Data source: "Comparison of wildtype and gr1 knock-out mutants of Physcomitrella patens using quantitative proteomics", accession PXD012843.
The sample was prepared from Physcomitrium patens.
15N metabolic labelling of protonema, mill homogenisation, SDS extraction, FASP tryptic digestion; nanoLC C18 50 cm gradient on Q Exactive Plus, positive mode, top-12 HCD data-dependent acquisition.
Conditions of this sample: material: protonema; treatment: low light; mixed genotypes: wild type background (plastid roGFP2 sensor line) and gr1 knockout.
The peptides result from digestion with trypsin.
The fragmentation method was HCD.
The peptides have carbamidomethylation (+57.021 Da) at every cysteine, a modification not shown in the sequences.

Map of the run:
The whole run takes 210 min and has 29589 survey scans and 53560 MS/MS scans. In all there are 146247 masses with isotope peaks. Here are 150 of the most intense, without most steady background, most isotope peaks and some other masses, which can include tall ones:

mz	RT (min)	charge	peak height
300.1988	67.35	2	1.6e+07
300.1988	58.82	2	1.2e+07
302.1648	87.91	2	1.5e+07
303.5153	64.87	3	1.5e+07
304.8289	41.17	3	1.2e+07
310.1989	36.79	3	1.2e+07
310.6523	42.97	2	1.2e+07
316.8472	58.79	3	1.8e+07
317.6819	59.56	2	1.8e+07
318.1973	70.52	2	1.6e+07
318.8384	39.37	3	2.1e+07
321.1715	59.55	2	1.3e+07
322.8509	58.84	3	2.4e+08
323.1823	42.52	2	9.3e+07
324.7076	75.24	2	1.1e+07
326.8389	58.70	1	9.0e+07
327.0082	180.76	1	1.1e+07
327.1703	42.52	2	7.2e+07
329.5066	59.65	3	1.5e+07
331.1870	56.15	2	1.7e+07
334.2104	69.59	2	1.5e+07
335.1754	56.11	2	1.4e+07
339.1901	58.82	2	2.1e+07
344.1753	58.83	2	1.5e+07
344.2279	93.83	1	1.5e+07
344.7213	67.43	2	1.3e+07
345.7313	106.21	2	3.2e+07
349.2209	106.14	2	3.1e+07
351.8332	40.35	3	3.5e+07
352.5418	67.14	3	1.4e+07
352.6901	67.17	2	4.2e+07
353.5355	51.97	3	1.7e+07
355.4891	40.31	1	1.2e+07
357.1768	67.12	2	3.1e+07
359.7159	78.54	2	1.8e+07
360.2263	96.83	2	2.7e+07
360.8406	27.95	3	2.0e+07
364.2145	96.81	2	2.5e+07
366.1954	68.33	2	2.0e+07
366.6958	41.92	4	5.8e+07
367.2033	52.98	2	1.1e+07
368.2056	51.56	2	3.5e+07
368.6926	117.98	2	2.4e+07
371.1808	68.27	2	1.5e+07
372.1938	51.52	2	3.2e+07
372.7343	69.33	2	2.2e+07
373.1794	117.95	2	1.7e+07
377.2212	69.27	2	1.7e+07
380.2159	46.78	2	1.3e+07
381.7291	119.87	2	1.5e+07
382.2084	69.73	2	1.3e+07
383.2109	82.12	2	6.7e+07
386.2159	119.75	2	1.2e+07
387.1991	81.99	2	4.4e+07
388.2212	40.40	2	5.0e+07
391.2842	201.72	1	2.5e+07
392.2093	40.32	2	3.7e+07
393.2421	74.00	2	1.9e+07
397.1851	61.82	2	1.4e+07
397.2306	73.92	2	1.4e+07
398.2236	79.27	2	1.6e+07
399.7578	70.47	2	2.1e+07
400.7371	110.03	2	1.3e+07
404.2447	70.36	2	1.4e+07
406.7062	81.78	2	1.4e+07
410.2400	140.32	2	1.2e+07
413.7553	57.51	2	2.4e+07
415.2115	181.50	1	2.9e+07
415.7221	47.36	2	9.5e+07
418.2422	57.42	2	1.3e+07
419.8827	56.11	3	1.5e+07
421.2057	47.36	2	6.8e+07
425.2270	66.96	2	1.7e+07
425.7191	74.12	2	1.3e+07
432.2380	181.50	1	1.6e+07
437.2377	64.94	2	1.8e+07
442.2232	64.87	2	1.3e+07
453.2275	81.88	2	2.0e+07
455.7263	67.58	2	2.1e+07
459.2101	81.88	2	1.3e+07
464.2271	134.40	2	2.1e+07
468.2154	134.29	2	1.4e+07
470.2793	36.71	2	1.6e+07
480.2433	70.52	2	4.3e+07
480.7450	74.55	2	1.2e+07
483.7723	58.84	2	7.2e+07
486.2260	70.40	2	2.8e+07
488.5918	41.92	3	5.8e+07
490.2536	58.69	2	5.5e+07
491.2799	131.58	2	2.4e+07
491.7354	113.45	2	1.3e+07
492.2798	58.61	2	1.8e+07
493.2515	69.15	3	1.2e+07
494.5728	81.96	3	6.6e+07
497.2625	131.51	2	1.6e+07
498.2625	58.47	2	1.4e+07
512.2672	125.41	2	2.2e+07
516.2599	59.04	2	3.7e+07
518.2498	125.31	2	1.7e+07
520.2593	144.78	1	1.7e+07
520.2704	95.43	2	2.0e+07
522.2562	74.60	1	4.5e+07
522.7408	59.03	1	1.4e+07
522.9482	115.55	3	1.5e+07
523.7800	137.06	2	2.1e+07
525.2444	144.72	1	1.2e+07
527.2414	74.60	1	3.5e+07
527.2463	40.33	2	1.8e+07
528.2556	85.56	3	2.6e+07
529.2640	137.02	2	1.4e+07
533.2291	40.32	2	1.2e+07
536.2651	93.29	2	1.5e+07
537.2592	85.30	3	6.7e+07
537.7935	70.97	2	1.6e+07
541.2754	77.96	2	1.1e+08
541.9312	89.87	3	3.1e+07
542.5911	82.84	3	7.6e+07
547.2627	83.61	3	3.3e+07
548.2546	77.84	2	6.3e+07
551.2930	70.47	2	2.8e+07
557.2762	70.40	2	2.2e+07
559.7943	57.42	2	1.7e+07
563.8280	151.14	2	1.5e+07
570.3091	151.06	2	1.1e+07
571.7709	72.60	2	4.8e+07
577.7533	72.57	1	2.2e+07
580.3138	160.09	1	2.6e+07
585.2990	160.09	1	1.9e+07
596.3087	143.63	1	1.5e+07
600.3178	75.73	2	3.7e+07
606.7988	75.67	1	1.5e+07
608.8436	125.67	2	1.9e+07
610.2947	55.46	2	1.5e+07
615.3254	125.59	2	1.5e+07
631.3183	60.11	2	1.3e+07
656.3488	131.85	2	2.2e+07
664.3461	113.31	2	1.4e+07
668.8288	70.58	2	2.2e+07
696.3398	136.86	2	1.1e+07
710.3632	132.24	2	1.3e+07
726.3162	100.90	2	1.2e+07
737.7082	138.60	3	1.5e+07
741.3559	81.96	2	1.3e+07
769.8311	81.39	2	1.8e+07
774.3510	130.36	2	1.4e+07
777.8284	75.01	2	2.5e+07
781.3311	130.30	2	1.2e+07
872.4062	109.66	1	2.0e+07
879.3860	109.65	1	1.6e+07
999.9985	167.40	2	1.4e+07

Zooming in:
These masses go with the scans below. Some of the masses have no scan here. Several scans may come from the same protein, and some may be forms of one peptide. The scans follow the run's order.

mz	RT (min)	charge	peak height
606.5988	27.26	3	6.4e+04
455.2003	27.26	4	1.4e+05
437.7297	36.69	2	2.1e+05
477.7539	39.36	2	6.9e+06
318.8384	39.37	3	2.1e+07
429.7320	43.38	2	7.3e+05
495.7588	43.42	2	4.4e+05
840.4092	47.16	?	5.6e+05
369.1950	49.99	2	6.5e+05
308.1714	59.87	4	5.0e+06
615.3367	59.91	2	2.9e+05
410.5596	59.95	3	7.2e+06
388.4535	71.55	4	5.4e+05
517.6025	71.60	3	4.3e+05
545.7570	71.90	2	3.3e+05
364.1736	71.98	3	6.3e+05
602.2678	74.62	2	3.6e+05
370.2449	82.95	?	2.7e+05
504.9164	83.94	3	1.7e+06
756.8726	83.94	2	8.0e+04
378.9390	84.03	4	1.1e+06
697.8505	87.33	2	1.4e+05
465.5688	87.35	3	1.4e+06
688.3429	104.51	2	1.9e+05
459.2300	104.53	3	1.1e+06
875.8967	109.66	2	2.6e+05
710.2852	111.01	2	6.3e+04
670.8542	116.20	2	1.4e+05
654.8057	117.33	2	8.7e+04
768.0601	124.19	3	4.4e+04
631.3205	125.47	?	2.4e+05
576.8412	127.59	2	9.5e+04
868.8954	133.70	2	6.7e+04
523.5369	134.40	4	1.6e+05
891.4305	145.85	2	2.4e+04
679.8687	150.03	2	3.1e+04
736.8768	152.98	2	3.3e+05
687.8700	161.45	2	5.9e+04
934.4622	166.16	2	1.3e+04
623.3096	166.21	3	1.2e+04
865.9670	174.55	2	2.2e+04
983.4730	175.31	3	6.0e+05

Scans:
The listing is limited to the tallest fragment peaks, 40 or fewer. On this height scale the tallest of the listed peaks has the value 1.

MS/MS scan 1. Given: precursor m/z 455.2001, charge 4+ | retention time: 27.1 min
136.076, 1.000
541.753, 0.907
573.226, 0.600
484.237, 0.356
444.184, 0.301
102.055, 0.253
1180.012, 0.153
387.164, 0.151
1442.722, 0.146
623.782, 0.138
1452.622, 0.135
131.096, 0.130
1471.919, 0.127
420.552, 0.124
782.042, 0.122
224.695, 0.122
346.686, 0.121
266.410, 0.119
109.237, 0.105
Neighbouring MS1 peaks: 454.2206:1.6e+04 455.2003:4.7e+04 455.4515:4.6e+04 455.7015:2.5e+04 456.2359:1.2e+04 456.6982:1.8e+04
Fragment matches:
484.237	y8^2
541.753	y9^2 +D
387.164	b3 +RDD
444.184	b4 +G
573.226	b5 +E
346.686	y6-NH3^2
102.055	imm(E)
136.076	imm(Y)
Best hit: RDDGEYDEERPHGSR, probability 90%
From: Uncharacterized protein (LOC112276829, A0A2K1IGC6)

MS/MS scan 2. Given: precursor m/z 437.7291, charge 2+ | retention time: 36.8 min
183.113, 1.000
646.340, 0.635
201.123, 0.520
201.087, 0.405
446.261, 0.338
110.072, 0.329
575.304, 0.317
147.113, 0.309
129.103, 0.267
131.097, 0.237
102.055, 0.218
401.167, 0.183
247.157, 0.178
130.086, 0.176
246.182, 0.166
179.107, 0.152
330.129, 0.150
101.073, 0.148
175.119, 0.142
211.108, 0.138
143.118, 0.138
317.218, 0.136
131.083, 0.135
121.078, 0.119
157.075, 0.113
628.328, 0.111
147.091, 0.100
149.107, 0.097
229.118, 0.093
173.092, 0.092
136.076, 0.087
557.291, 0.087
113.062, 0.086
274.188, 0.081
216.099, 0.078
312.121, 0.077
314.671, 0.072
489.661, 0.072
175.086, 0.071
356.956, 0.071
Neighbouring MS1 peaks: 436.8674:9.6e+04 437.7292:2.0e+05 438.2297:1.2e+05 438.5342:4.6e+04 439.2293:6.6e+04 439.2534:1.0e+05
Fragment matches:
147.113	y1 +K
246.182	y2 +V
317.218	y3 +A
446.261	y4 +E
575.304	y5 +E
646.340	y6 +A
229.118	b2 +EV
129.103	y1-H2O
130.086	y1-NH3
557.291	y5-H2O
628.328	y6-H2O
314.671	y6-H2O^2
211.108	b2-H2O
102.055	a1
201.123	a2
173.092	int(AE-CO)
201.087	int(AE)
312.121	int(AEE-H2O)
330.129	int(AEE)
401.167	int(AEEA)
Best hit: EVAEEAVK, probability 98%
From: NAD(P)-binding domain-containing protein (LOC112280537, A0A2K1KST9)

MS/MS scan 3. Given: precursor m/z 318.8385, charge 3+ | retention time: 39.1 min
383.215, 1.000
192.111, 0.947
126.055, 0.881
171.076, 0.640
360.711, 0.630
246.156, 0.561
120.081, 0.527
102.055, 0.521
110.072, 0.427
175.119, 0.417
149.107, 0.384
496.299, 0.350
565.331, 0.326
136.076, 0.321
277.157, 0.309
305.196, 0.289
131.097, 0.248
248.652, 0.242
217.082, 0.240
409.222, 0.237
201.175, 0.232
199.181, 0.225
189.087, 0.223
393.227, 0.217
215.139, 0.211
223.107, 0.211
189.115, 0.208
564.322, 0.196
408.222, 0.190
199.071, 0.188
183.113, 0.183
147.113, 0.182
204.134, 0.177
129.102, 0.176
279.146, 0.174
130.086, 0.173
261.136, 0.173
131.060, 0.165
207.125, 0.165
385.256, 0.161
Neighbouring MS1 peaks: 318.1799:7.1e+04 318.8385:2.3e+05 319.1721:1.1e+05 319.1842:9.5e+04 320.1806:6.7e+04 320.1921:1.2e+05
Fragment matches:
175.119	y1 +R
246.156	y2 +A
383.215	y3 +H
192.111	y3^2
496.299	y4 +I
248.652	y4^2
305.196	y5^2 +L
217.082	b2 +ES
360.711	y6-H2O^2
199.071	b2-H2O
102.055	a1
189.087	a2
110.072	imm(H)
Best hit: ESELIHAR, probability 99%
From: Chlorophyll a-b binding protein, chloroplastic (LOC112290678, A0A2K1JLZ3)

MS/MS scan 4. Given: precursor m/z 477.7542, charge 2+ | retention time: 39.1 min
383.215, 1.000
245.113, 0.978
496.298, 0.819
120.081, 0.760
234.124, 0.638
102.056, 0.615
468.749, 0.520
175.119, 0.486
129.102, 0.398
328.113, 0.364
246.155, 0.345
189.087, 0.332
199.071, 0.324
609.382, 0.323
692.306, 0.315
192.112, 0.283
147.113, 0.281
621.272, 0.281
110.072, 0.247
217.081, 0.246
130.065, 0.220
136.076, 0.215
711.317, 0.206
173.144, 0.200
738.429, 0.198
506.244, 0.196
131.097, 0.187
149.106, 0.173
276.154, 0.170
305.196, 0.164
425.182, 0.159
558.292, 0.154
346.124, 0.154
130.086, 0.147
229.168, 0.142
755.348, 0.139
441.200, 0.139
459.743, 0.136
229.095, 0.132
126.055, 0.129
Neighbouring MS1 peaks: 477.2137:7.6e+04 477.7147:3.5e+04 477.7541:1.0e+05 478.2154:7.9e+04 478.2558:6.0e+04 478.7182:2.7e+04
Same neutral mass as scan 3, at another charge and at about the same time. The peaks in common include scan 3's b2, y1, y2, y3, y4 and y5^2.
Fragment matches:
175.119	y1 +R
246.155	y2 +A
383.215	y3 +H
496.298	y4 +I
609.382	y5 +L
305.196	y5^2
738.429	y6 +E
217.081	b2 +ES
346.124	b3 +E
199.071	b2-H2O
328.113	b3-H2O
441.200	b4-H2O
102.056	a1
189.087	a2
468.749	p-H2O^2
110.072	imm(H)
Best hit: ESELIHAR, probability 99%
From: Chlorophyll a-b binding protein, chloroplastic (LOC112290678, A0A2K1JLZ3)

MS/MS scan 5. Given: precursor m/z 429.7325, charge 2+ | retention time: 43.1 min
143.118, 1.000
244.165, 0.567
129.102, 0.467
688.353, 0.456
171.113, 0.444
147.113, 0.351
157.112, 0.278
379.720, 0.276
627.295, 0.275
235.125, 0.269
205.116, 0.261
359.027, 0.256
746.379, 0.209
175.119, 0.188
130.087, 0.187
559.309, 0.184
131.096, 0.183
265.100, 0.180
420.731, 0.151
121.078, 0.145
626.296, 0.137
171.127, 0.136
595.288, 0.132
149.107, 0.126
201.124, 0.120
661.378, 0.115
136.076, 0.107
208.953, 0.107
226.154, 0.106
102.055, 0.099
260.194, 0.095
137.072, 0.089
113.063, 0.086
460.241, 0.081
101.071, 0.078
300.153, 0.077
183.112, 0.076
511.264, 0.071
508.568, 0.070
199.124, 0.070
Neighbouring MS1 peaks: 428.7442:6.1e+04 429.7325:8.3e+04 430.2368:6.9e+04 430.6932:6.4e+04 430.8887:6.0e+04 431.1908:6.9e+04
Fragment matches:
147.113	y1 +K
244.165	y2 +P
460.241	y4 +SE
559.309	y5 +V
688.353	y6 +E
171.113	b2 +AV
300.153	b3 +E
129.102	y1-H2O
130.087	y1-NH3
226.154	y2-H2O
143.118	a2
420.731	p-H2O^2
102.055	imm(E)
Best hit: AVEVSEPK, probability 99%
From: Uncharacterized protein (LOC112284186, A9SN83)

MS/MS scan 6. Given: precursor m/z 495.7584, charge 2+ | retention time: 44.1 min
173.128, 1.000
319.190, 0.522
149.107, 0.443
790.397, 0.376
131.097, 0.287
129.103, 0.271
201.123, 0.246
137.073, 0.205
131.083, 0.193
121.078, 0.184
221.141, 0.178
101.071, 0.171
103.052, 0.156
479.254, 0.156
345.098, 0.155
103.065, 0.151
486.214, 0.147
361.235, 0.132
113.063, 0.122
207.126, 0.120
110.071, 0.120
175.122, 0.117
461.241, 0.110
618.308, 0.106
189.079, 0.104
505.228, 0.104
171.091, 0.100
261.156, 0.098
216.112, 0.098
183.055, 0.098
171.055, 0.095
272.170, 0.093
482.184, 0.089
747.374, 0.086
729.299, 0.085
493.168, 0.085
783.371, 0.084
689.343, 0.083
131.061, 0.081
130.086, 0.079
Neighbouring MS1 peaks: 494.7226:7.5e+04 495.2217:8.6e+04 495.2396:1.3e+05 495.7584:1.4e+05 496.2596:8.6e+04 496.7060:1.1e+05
Fragment matches:
505.228	y4
618.308	y5 +I
689.343	y6 +A
790.397	y7 +T
201.123	b2 +TV
129.103	y1-H2O
130.086	y1-NH3
173.128	a2
101.071	imm(Q)
Best hit: TVTAIDQDK, probability 99%
From: NAD(P)-binding domain-containing protein (LOC112280537, A0A2K1KST9)

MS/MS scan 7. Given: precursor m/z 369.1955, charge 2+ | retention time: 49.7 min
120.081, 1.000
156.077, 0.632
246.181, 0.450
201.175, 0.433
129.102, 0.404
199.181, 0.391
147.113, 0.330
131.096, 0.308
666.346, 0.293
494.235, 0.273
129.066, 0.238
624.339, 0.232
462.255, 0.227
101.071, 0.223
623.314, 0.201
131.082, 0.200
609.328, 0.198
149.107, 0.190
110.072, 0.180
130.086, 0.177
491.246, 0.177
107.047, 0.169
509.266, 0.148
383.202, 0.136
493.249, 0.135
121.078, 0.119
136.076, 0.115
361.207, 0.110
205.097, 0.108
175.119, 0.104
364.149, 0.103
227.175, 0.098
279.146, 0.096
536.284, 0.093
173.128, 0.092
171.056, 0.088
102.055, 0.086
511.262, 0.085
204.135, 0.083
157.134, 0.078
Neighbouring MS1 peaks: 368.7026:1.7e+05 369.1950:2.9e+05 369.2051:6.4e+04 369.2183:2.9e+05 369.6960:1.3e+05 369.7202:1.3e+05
Fragment matches:
147.113	y1 +K
246.181	y2 +V
361.207	y3 +D
462.255	y4 +T
609.328	y5 +F
666.346	y6 +G
129.066	b2 +AG
129.102	y1-H2O
130.086	y1-NH3
101.071	a2
364.149	int(FTD)
120.081	imm(F)
Best hit: AGFTDVK, probability 99%
From: MPBQ/MBSQ family SAM-binding methyltransferase profile domain-containing protein (LOC112281506, A0A2K1KNK6)

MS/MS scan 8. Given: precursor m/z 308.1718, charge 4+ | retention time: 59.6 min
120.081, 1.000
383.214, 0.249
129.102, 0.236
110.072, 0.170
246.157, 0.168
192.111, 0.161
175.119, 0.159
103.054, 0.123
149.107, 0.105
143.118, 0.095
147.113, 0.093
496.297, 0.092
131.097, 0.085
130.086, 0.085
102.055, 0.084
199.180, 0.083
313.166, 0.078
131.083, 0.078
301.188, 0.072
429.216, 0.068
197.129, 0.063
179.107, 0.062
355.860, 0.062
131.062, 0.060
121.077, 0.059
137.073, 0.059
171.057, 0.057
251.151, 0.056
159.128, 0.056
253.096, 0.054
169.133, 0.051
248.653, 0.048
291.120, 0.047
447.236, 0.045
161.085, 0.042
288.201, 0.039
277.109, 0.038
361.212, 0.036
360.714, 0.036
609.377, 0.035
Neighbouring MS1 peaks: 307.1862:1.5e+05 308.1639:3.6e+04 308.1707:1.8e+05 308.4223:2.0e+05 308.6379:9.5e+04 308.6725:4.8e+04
Compared with scan 4, this peptide measures about 275.16 Da heavier. Shared peaks include scan 4's y1, y2, y3, y4 and y5.
Fragment matches:
175.119	y1 +R
246.157	y2 +A
383.214	y3 +H
192.111	y3^2
496.297	y4 +I
248.653	y4^2
609.377	y5 +L
360.714	y6-H2O^2
251.151	int(IH)
102.055	imm(E)
110.072	imm(H)
120.081	imm(F)
Best hit: FKESELIHAR, probability 99%
From: Chlorophyll a-b binding protein, chloroplastic (LOC112290678, A0A2K1JLZ3)

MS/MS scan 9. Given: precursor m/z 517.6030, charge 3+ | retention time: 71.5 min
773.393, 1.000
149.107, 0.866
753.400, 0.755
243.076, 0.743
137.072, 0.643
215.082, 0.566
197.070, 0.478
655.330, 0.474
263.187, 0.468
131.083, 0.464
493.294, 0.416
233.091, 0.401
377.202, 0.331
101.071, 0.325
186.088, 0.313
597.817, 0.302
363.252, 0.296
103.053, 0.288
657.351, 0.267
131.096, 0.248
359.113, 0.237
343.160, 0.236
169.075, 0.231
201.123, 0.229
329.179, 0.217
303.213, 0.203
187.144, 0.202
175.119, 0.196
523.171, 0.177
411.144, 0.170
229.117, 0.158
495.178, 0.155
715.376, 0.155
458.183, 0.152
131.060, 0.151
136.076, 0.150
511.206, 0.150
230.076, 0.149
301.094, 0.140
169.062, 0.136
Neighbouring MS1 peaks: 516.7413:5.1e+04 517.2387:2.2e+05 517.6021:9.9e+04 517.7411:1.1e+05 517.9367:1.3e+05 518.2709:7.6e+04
Fragment matches:
175.119	y1 +R
303.213	y2 +K
753.400	y6
377.202	y6^2
597.817	y11^2
655.330	y12^2 +D
101.071	a2
Best hit: GALDGGLDVPHSEKR, probability 90%
From: Large ribosomal subunit protein uL18 C-terminal eukaryotes domain-containing protein (LOC112288928, A9TXS7)

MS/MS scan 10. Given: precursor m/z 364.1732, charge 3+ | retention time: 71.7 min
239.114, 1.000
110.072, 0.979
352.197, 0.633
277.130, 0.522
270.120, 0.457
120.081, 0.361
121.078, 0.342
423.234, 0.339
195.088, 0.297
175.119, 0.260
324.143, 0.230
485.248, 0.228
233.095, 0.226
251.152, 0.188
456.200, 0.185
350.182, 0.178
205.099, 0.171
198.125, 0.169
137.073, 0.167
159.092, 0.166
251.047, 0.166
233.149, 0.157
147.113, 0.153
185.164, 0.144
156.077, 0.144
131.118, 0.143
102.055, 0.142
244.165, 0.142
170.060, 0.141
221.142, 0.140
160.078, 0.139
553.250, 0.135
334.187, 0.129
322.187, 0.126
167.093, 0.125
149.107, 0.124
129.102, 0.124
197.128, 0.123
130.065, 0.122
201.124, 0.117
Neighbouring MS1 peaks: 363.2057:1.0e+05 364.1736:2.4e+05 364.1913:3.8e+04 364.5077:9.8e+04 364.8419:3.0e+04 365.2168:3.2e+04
Fragment matches:
270.120	y2 +HN
456.200	y3 +W
553.250	y4 +P
277.130	y4^2
239.114	b2 +TH
352.197	b3 +L
423.234	b4 +A
334.187	b3-H2O
251.152	int(HL)
322.187	int(HLA)
324.143	int(WH)
110.072	imm(H)
159.092	imm(W)
Best hit: THLADPWHN, probability 99%
From: Chlorophyll a-b binding protein, chloroplastic (LOC112290678, A0A2K1JLZ3)

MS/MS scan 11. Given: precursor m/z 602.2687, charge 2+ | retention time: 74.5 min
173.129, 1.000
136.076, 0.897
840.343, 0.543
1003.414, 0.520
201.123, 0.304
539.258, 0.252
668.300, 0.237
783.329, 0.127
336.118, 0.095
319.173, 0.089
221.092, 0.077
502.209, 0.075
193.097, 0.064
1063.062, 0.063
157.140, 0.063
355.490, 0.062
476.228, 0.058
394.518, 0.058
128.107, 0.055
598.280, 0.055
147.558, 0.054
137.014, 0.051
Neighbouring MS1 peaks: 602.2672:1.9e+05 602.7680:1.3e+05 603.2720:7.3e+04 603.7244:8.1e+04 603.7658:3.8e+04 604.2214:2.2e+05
Fragment matches:
319.173	y3 +GSR
539.258	y5 +GY
668.300	y6 +E
783.329	y7 +D
840.343	y8 +G
1003.414	y9 +Y
502.209	y9^2
201.123	b2 +SL
173.129	a2
193.097	int(YG-CO)
221.092	int(YG)
336.118	int(YGD)
136.076	imm(Y)
Best hit: SLYGDEGYGSR, probability 99%
From: Uncharacterized protein (LOC112276829, A0A2K1IGC6)

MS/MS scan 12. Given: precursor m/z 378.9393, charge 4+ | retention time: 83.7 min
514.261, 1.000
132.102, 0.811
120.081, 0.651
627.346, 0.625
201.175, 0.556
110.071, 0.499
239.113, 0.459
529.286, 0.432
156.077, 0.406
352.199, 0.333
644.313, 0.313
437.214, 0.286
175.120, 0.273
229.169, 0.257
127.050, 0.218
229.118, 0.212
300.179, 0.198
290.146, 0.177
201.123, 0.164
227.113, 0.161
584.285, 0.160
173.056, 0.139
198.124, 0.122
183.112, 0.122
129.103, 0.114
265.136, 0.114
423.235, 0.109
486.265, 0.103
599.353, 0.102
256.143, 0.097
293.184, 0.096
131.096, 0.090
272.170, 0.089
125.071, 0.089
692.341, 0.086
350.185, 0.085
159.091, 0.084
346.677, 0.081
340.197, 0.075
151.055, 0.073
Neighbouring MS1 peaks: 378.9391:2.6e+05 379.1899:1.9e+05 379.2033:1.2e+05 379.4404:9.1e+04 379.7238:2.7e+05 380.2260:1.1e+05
Relative to scan 10, the neutral mass is about 422.23 Da heavier. Shared peaks include scan 10's b2, b3 and b4. Shifted by that mass: that scan's y2 to 692.341 (y6 here).
Fragment matches:
156.077	y1 +H
227.113	y2 +A
340.197	y3 +I
692.341	y6 +HNT
346.677	y6^2
239.113	b2 +TH
352.199	b3 +L
423.235	b4 +A
437.214	int(HLAD)
110.071	imm(H)
159.091	imm(W)
Best hit: THLADPWHNTIAH, probability 99%
From: Chlorophyll a-b binding protein, chloroplastic (LOC112290678, A0A2K1JLZ3)

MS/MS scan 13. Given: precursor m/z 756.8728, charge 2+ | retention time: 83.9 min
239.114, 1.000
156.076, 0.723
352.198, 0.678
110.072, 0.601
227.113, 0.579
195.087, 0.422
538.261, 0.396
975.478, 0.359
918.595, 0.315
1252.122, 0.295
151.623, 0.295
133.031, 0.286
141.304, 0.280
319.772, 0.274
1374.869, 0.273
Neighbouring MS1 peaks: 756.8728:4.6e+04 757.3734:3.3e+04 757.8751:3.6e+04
The same neutral mass as scan 12, in a different charge state and at about the same time. Recurring here: that scan's b2, b3, y1 and y2.
Fragment matches:
156.076	y1 +H
227.113	y2 +A
975.478	y8
239.114	b2 +TH
352.198	b3 +L
538.261	b5 +AD
110.072	imm(H)
Best hit: THLADPWHNTIAH, probability 90%
From: Chlorophyll a-b binding protein, chloroplastic (LOC112290678, A0A2K1JLZ3)

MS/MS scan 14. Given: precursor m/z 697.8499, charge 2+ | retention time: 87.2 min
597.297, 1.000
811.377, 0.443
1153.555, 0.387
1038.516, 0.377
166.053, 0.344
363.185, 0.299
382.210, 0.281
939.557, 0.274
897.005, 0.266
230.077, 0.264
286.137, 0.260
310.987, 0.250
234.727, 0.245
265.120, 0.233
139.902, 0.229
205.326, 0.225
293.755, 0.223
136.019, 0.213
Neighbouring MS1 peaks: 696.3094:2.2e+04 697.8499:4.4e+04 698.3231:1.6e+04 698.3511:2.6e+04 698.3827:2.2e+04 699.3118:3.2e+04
Fragment matches:
363.185	y3 +SEK
597.297	y5 +PH
1038.516	y10
1153.555	y11 +D
230.077	int(DGG)
Best hit: GALDGGLDVPHSEK, probability 90%
From: Large ribosomal subunit protein uL18 C-terminal eukaryotes domain-containing protein (LOC112288928, A9TXS7)

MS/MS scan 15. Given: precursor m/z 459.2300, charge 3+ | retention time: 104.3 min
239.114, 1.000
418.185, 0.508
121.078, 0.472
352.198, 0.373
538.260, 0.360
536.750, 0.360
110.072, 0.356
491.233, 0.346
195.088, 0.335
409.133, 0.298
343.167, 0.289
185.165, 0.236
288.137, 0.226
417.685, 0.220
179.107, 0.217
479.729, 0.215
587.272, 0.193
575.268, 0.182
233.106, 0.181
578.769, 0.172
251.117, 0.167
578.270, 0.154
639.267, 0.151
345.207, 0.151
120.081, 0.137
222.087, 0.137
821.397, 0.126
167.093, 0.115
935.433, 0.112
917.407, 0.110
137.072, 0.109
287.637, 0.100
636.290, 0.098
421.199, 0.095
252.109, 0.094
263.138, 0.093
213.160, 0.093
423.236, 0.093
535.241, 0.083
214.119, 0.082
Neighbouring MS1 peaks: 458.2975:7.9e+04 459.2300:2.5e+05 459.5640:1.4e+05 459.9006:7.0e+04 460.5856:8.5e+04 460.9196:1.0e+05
Against scan 12, this peptide measures about 137.06 Da lighter. Recurring here: scan 12's b2, b3 and b4.
Fragment matches:
239.114	b2 +TH
352.198	b3 +L
423.236	b4 +A
538.260	b5 +D
821.397	b7 +PW
479.729	b8^2 +H
536.750	b9^2 +N
587.272	b10^2 +T
935.433	y8-H2O
578.270	b10-H2O^2
578.769	b10-NH3^2
421.199	int(PWH)
535.241	int(PWHN)
636.290	int(PWHNT)
110.072	imm(H)
Best hit: THLADPWHNTIA, probability 99%
From: Chlorophyll a-b binding protein, chloroplastic (LOC112290678, A0A2K1JLZ3)

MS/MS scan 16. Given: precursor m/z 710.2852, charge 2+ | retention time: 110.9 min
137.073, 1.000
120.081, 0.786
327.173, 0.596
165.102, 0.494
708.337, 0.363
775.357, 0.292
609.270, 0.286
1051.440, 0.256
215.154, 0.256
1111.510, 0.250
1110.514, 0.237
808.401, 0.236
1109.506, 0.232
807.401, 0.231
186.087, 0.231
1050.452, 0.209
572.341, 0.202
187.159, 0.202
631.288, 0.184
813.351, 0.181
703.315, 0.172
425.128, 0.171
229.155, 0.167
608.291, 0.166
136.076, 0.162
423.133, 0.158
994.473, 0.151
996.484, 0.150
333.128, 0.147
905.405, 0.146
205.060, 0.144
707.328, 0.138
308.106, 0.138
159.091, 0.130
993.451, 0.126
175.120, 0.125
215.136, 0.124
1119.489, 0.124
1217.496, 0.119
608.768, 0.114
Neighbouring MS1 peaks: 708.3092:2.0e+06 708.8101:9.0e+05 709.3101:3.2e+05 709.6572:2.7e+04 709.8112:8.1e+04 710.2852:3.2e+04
Fragment matches: -
Best hit: unassigned

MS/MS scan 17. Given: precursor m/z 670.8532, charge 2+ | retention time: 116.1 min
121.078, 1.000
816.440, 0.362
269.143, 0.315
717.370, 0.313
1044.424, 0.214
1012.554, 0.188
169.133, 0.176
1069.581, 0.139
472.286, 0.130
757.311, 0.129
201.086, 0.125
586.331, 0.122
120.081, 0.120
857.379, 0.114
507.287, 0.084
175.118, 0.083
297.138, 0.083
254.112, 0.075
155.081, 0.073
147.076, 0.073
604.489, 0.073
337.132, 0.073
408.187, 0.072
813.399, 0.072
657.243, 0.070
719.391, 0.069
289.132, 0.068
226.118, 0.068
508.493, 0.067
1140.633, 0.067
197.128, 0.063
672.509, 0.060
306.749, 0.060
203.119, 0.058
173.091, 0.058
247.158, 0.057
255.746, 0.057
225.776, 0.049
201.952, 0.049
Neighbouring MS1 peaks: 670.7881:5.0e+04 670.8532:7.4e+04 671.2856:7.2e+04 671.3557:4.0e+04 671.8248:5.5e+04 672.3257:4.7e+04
Fragment matches:
175.118	y1 +R
472.286	y4 +PIS
586.331	y5 +N
717.370	y6 +M
816.440	y7 +V
1012.554	y9 +PV
1069.581	y10 +G
201.086	b2 +EA
254.112	b3-H2O
408.187	b5-H2O
173.091	a2
226.118	int(AGP)
Best hit: EAAGPVVMNPISR, probability 99%
From: Uncharacterized protein (LOC112294047, A0A2K1J348)

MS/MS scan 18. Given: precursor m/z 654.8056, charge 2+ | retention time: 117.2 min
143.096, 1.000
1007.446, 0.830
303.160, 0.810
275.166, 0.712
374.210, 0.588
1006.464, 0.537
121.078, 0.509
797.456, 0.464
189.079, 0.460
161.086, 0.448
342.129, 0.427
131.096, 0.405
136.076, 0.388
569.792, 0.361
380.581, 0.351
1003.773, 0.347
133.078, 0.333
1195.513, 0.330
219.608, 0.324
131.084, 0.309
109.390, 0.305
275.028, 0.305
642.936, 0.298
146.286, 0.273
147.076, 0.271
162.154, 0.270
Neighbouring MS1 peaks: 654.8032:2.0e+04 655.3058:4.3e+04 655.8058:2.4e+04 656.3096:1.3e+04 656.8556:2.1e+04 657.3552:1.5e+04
Fragment matches: -
Best hit: unidentified

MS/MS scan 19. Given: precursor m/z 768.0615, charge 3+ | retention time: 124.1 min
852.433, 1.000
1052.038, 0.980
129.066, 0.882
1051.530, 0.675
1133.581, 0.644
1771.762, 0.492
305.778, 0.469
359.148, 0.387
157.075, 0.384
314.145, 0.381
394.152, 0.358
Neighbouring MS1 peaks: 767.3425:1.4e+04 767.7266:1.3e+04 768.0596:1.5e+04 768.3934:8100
Fragment matches:
1133.581	y10
852.433	y15^2
1051.530	y21^2
129.066	b2 +AG
314.145	b5 +AGG
1052.038	y21^2 iso1
Best hit: AGAGGGGAVTLQEVALETGEEKEK via the M+1 peak, probability 60%; something else, probability 40%
From: RanBD1 domain-containing protein (LOC112279319, A0A7I4DFD1), if the peptide is right

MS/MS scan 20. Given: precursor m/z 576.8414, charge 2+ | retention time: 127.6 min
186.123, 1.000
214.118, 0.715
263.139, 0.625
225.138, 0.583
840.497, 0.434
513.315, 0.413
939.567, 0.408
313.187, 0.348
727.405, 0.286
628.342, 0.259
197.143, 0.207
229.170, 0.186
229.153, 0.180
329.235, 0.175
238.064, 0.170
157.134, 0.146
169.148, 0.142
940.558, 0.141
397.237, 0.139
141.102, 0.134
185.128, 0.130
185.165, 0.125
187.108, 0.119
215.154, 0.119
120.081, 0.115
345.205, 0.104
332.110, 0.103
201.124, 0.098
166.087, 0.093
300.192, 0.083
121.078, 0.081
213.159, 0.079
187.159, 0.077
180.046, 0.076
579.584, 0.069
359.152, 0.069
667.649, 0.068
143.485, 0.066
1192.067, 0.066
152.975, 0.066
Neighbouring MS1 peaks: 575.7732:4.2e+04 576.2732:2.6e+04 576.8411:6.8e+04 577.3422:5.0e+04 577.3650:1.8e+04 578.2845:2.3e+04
Fragment matches: -
Best hit: unassigned

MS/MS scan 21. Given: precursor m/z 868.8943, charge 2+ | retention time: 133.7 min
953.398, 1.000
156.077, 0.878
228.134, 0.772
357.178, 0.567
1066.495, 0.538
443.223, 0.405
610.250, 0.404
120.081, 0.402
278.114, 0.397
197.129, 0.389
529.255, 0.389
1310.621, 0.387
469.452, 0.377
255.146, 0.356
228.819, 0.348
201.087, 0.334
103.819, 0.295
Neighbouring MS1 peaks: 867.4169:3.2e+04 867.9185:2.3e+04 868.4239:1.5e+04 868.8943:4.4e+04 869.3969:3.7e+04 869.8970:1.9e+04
Fragment matches:
156.077	y1 +H
255.146	y2 +V
443.223	y4 +TS
953.398	y8
1066.495	y9 +L
228.134	b3 +AGV
357.178	b4 +E
201.087	int(EA)
Best hit: AGVEAENLAEM[+15.9949]YTSVH, probability 90%
From: Large ribosomal subunit protein uL18 C-terminal eukaryotes domain-containing protein (LOC112288928, A9TXS7)

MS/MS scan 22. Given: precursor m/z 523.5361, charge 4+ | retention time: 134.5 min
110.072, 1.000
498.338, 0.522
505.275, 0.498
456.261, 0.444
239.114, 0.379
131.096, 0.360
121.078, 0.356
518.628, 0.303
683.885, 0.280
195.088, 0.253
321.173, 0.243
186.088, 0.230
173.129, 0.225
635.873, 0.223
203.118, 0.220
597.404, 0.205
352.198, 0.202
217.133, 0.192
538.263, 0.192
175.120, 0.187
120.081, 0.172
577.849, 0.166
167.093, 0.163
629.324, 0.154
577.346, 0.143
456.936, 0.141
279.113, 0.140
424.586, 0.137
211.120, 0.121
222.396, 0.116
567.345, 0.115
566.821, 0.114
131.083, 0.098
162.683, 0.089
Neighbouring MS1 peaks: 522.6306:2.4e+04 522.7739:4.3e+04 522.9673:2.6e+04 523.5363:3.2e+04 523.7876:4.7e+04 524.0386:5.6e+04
Fragment matches:
175.120	y1 +R
498.338	y4 +IIP
597.404	y5 +V
567.345	y10^2
635.873	y11^2 +H
518.628	y13^3 +PW
239.114	b2 +TH
352.198	b3 +L
538.263	b5 +AD
203.118	b4-H2O^2
211.120	a2
110.072	imm(H)
Best hit: THLADPWHNTIAHVIIPR, probability 45%; THLADPWHNTIAHVLIPR, probability 45%
The I/L forms fit the peaks equally well.
From: Chlorophyll a-b binding protein, chloroplastic (LOC112290678, A0A2K1JLZ3)

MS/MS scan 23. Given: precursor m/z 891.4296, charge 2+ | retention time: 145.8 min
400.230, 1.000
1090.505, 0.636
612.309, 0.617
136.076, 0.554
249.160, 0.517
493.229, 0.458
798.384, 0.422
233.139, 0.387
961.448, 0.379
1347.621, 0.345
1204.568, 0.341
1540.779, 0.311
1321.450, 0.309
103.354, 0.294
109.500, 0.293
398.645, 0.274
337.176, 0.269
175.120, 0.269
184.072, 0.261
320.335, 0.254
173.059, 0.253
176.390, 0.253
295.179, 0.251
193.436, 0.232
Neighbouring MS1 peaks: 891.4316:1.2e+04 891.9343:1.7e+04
Fragment matches:
175.120	y1 +R
400.230	y3 +PQ
612.309	y5 +PD
798.384	y6 +W
961.448	y7 +Y
1090.505	y8 +E
1347.621	y11 +GSI
249.160	a2
493.229	int(SIEY)
136.076	imm(Y)
Best hit: YISAGSIEYWPDPQR, probability 99%
From: a variant or close relative of MPBQ/MBSQ family SAM-binding methyltransferase profile domain-containing protein (LOC112281506, A0A2K1KNK6)

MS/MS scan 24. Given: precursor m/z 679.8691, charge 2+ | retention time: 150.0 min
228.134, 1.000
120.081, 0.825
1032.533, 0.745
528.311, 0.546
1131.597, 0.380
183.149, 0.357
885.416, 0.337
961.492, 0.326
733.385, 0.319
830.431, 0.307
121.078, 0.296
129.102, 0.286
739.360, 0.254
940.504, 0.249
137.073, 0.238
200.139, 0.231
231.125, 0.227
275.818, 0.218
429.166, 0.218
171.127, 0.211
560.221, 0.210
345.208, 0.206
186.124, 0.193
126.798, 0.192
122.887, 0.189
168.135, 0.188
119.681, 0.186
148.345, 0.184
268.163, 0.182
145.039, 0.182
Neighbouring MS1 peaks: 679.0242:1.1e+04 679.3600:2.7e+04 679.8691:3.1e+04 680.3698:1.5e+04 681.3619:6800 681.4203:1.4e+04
Fragment matches:
733.385	y6
961.492	y8 +DI
1032.533	y9 +A
1131.597	y10 +V
228.134	b2 +LN
200.139	a2
Best hit: LNVADIENTLTR, probability 90%
From: J domain-containing protein (LOC112275822, A0A2K1IJH8)

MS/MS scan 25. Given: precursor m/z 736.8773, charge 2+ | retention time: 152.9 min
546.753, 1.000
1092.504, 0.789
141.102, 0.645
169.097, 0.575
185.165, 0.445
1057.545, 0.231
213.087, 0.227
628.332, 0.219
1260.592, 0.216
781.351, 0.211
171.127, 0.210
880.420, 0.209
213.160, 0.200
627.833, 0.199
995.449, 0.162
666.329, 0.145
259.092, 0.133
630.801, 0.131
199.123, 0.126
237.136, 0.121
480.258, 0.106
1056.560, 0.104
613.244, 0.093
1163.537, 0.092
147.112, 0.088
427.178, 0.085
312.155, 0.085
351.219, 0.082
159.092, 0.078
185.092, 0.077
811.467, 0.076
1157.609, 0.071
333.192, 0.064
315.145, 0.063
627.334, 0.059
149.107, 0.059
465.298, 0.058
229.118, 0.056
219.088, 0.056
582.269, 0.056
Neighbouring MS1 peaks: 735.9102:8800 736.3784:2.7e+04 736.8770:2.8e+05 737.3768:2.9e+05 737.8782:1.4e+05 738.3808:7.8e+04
Fragment matches:
147.112	y1 +K
333.192	y2 +W
480.258	y3 +F
666.329	y5 +AD
781.351	y6 +D
880.420	y7 +V
995.449	y8 +D
1092.504	y9 +P
546.753	y9^2
1163.537	y10 +A
582.269	y10^2
1260.592	y11 +P
630.801	y11^2
213.160	b2 +IV
185.165	a2
141.102	int(PA-CO)
169.097	int(PA)
185.092	int(PD-CO)
213.087	int(PD)
312.155	int(PDV)
613.244	int(PDVDAD)
159.092	imm(W)
Best hit: IVPAPDVDADFWK, probability 99%
From: Sugar phosphate transporter domain-containing protein (LOC112281503, A0A2K1KMQ1)

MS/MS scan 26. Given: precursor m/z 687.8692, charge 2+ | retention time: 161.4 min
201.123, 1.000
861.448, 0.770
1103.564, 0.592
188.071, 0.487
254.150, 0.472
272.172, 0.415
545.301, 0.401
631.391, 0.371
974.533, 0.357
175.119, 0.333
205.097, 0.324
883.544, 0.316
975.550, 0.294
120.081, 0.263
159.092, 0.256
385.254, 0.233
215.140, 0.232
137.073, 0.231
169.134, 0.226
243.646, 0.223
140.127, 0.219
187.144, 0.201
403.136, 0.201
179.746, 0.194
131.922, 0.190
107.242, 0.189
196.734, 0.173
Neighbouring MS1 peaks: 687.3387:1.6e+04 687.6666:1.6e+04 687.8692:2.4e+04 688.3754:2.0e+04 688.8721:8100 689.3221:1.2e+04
Fragment matches:
175.119	y1 +R
272.172	y2 +P
385.254	y3 +I
631.391	y5 +FV
861.448	y7 +DD
974.533	y8 +I
1103.564	b10
254.150	b3-H2O
187.144	int(TL-CO)
215.140	int(TL)
120.081	imm(F)
Best hit: GTLEIDDFVIPR, probability 99%
From: Gfo/Idh/MocA-like oxidoreductase N-terminal domain-containing protein (LOC112284113, A9TAR5)

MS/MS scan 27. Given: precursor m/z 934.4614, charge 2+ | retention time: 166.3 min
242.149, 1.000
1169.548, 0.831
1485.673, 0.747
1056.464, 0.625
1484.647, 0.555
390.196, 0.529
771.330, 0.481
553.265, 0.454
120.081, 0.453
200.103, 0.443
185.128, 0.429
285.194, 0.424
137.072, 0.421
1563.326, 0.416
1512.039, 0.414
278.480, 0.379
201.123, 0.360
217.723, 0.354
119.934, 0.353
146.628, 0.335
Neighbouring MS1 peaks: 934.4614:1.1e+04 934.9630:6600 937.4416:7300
Fragment matches:
390.196	y4
553.265	y5 +Y
771.330	y7 +SM
1056.464	y10 +DGL
1169.548	y11 +L
185.128	b2 +LA
242.149	b3 +G
200.103	int(AGA)
201.123	int(LS)
Best hit: LAGAASDLLDGLSMYGGEK, probability 90%
From: Uncharacterized protein (LOC112276829, A0A2K1IGC6)

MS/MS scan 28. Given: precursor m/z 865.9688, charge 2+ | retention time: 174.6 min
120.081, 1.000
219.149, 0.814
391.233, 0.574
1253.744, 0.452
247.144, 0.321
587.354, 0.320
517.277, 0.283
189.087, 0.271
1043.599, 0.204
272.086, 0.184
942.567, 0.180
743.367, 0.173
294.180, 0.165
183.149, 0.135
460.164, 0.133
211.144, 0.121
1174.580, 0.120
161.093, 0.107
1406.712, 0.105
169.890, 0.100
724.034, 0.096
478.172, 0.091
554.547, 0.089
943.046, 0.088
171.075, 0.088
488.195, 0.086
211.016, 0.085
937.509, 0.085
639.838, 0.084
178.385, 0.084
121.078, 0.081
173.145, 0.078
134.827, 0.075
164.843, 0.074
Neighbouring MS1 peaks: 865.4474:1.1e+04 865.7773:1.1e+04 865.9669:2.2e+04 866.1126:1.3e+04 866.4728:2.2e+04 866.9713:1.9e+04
Fragment matches:
294.180	y2 +FK
391.233	y3 +P
587.354	y5 +PV
942.567	y8 +LEI
1043.599	y9 +T
1253.744	y11 +PL
189.087	b2 +ST
478.172	b5 +SSD
171.075	b2-H2O
460.164	b5-H2O
161.093	a2
183.149	int(PL-CO)
211.144	int(PL)
120.081	imm(F)
Best hit: STSSDPLTLEIPVPFK, probability 90%
From: Pyruvate dehydrogenase E1 component subunit alpha (LOC112281163, A9TC13)

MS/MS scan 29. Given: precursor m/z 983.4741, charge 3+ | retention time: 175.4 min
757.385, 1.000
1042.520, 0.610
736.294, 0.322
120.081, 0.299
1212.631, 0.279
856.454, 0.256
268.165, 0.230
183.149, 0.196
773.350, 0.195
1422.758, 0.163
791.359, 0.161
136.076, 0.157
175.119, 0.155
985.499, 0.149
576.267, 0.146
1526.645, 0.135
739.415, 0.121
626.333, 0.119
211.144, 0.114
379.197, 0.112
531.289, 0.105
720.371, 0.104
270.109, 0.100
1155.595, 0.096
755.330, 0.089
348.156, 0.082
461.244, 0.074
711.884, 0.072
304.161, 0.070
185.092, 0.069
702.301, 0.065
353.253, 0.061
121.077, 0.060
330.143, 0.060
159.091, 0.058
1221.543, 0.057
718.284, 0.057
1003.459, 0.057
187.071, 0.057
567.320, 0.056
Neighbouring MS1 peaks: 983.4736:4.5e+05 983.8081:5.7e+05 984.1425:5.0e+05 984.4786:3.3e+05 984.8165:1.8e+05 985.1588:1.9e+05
Fragment matches:
175.119	y1 +R
304.161	y2 +E
531.289	y4 +NL
757.385	y6 +PE
379.197	y6^2
856.454	y7 +V
985.499	y8 +E
1042.520	y9 +G
1155.595	y10 +L
1212.631	y11 +G
1422.758	y13 +PL
711.884	y13^2
185.092	b2 +PS
348.156	b3 +Y
461.244	b4 +L
576.267	b5 +D
791.359	b8 +GSA
1526.645	b15
330.143	b3-H2O
773.350	b8-H2O
183.149	int(PL-CO)
187.071	int(GE)
211.144	int(PL)
268.165	int(PLG)
270.109	int(PGD)
120.081	imm(F)
136.076	imm(Y)
Best hit: PSYLDGSAPGDFGFDPLGLGEVPENLER, probability 99%
From: Chlorophyll a-b binding protein, chloroplastic (LOC112290678, A0A2K1JLZ3)

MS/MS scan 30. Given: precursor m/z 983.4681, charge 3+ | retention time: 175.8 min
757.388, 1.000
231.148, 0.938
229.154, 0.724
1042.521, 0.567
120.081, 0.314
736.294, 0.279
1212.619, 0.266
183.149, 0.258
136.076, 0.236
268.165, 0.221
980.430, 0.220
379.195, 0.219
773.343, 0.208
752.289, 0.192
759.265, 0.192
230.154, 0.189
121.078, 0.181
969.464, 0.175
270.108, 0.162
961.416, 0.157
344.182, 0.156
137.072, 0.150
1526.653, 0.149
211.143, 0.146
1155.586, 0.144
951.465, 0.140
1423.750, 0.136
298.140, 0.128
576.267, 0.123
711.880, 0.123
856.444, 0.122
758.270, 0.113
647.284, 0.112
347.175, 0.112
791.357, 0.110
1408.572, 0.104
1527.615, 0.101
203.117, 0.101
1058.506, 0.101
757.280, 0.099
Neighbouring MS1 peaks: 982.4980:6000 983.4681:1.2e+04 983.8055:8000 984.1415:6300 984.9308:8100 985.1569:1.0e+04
The same precursor as scan 29 and at about the same time. Recurring here: scan 29's b15, y6, y6^2, y7, y9, y10, y11 and y13^2.
Fragment matches:
757.388	y6
379.195	y6^2
856.444	y7 +V
1042.521	y9 +GE
1155.586	y10 +L
1212.619	y11 +G
711.880	y13^2 +PL
576.267	b5
791.357	b8 +GSA
1526.653	b15
773.343	b8-H2O
268.165	int(PLG)
270.108	int(PGD)
120.081	imm(F)
136.076	imm(Y)
Best hit: PSYLDGSAPGDFGFDPLGLGEVPENLER, probability 90%
From: Chlorophyll a-b binding protein, chloroplastic (LOC112290678, A0A2K1JLZ3)

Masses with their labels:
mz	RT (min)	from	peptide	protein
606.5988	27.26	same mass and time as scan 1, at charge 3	RDDGEYDEERPHGSR	Uncharacterized protein (A0A2K1IGC6)
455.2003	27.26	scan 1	RDDGEYDEERPHGSR	Uncharacterized protein (A0A2K1IGC6)
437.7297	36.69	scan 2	EVAEEAVK	NAD(P)-binding domain-containing protein (A0A2K1KST9)
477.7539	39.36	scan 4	ESELIHAR	Chlorophyll a-b binding protein, chloroplastic (A0A2K1JLZ3)
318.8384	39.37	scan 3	ESELIHAR	Chlorophyll a-b binding protein, chloroplastic (A0A2K1JLZ3)
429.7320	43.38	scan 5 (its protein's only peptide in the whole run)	AVEVSEPK	Uncharacterized protein (A9SN83) (rests on one peptide)
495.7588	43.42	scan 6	TVTAIDQDK	NAD(P)-binding domain-containing protein (A0A2K1KST9)
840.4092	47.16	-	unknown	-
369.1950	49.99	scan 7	AGFTDVK	MPBQ/MBSQ family SAM-binding methyltransferase profile domain-containing protein (A0A2K1KNK6)
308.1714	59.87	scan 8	FKESELIHAR	Chlorophyll a-b binding protein, chloroplastic (A0A2K1JLZ3)
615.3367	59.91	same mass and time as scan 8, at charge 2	FKESELIHAR	Chlorophyll a-b binding protein, chloroplastic (A0A2K1JLZ3)
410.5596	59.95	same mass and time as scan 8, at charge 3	FKESELIHAR	Chlorophyll a-b binding protein, chloroplastic (A0A2K1JLZ3)
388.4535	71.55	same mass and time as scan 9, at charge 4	GALDGGLDVPHSEKR	Large ribosomal subunit protein uL18 C-terminal eukaryotes domain-containing protein (A9TXS7)
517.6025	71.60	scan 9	GALDGGLDVPHSEKR	Large ribosomal subunit protein uL18 C-terminal eukaryotes domain-containing protein (A9TXS7)
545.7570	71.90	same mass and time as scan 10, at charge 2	THLADPWHN	Chlorophyll a-b binding protein, chloroplastic (A0A2K1JLZ3)
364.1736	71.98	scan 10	THLADPWHN	Chlorophyll a-b binding protein, chloroplastic (A0A2K1JLZ3)
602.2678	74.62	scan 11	SLYGDEGYGSR	Uncharacterized protein (A0A2K1IGC6)
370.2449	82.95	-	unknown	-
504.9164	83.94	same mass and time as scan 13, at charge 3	THLADPWHNTIAH	Chlorophyll a-b binding protein, chloroplastic (A0A2K1JLZ3)
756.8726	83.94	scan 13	THLADPWHNTIAH	Chlorophyll a-b binding protein, chloroplastic (A0A2K1JLZ3)
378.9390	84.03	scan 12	THLADPWHNTIAH	Chlorophyll a-b binding protein, chloroplastic (A0A2K1JLZ3)
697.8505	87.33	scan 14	GALDGGLDVPHSEK	Large ribosomal subunit protein uL18 C-terminal eukaryotes domain-containing protein (A9TXS7)
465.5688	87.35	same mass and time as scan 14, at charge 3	GALDGGLDVPHSEK	Large ribosomal subunit protein uL18 C-terminal eukaryotes domain-containing protein (A9TXS7)
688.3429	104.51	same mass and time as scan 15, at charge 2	THLADPWHNTIA	Chlorophyll a-b binding protein, chloroplastic (A0A2K1JLZ3)
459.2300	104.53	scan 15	THLADPWHNTIA	Chlorophyll a-b binding protein, chloroplastic (A0A2K1JLZ3)
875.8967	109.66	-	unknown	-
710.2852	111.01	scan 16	unknown	-
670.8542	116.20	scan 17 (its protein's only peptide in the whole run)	EAAGPVVMNPISR	Uncharacterized protein (A0A2K1J348) (rests on one peptide)
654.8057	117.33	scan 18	unknown	-
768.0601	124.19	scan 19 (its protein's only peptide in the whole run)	AGAGGGGAVTLQEVALETGEEKEK via the M+1 peak (uncertain)	RanBD1 domain-containing protein (A0A7I4DFD1), if the peptide is right (rests on one peptide)
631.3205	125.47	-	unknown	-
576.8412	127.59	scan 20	unknown	-
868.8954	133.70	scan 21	AGVEAENLAEM[+15.9949]YTSVH	Large ribosomal subunit protein uL18 C-terminal eukaryotes domain-containing protein (A9TXS7)
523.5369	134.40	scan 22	THLADPWHNTIAHVIIPR (I or L uncertain)	Chlorophyll a-b binding protein, chloroplastic (A0A2K1JLZ3)
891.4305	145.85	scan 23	YISAGSIEYWPDPQR	a variant or close relative of MPBQ/MBSQ family SAM-binding methyltransferase profile domain-containing protein (A0A2K1KNK6)
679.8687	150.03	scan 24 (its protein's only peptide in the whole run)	LNVADIENTLTR	J domain-containing protein (A0A2K1IJH8) (rests on one peptide)
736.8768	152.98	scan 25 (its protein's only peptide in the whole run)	IVPAPDVDADFWK	Sugar phosphate transporter domain-containing protein (A0A2K1KMQ1) (rests on one peptide)
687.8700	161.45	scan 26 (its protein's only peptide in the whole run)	GTLEIDDFVIPR	Gfo/Idh/MocA-like oxidoreductase N-terminal domain-containing protein (A9TAR5) (rests on one peptide)
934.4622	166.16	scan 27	LAGAASDLLDGLSMYGGEK	Uncharacterized protein (A0A2K1IGC6)
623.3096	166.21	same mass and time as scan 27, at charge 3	LAGAASDLLDGLSMYGGEK	Uncharacterized protein (A0A2K1IGC6)
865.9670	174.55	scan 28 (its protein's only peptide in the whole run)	STSSDPLTLEIPVPFK	Pyruvate dehydrogenase E1 component subunit alpha (A9TC13) (rests on one peptide)
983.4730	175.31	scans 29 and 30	PSYLDGSAPGDFGFDPLGLGEVPENLER	Chlorophyll a-b binding protein, chloroplastic (A0A2K1JLZ3)

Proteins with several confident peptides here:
- Scans 1, 11 and 27: 3 peptides of Uncharacterized protein (LOC112276829, A0A2K1IGC6). These scans cover residues 49-63, 109-127 and 312-322 of its 340 residues.
- Scans 2 and 6: 2 peptides of NAD(P)-binding domain-containing protein (LOC112280537, A0A2K1KST9). These scans cover residues 223-230 and 287-295 of its 311 residues.
- Scans 3, 4, 8, 10, 12, 13, 15, 22, 29 and 30: 7 peptides of Chlorophyll a-b binding protein, chloroplastic (LOC112290678, A0A2K1JLZ3). These scans cover residues 58-95 and 225-242 of its 245 residues.
- Scans 7 and 23: 2 peptides of MPBQ/MBSQ family SAM-binding methyltransferase profile domain-containing protein (LOC112281506, A0A2K1KNK6) or of its close relatives.
- Scans 9, 14 and 21: 3 peptides of Large ribosomal subunit protein uL18 C-terminal eukaryotes domain-containing protein (LOC112288928, A9TXS7). These scans cover residues 164-178 and 228-243 of its 293 residues.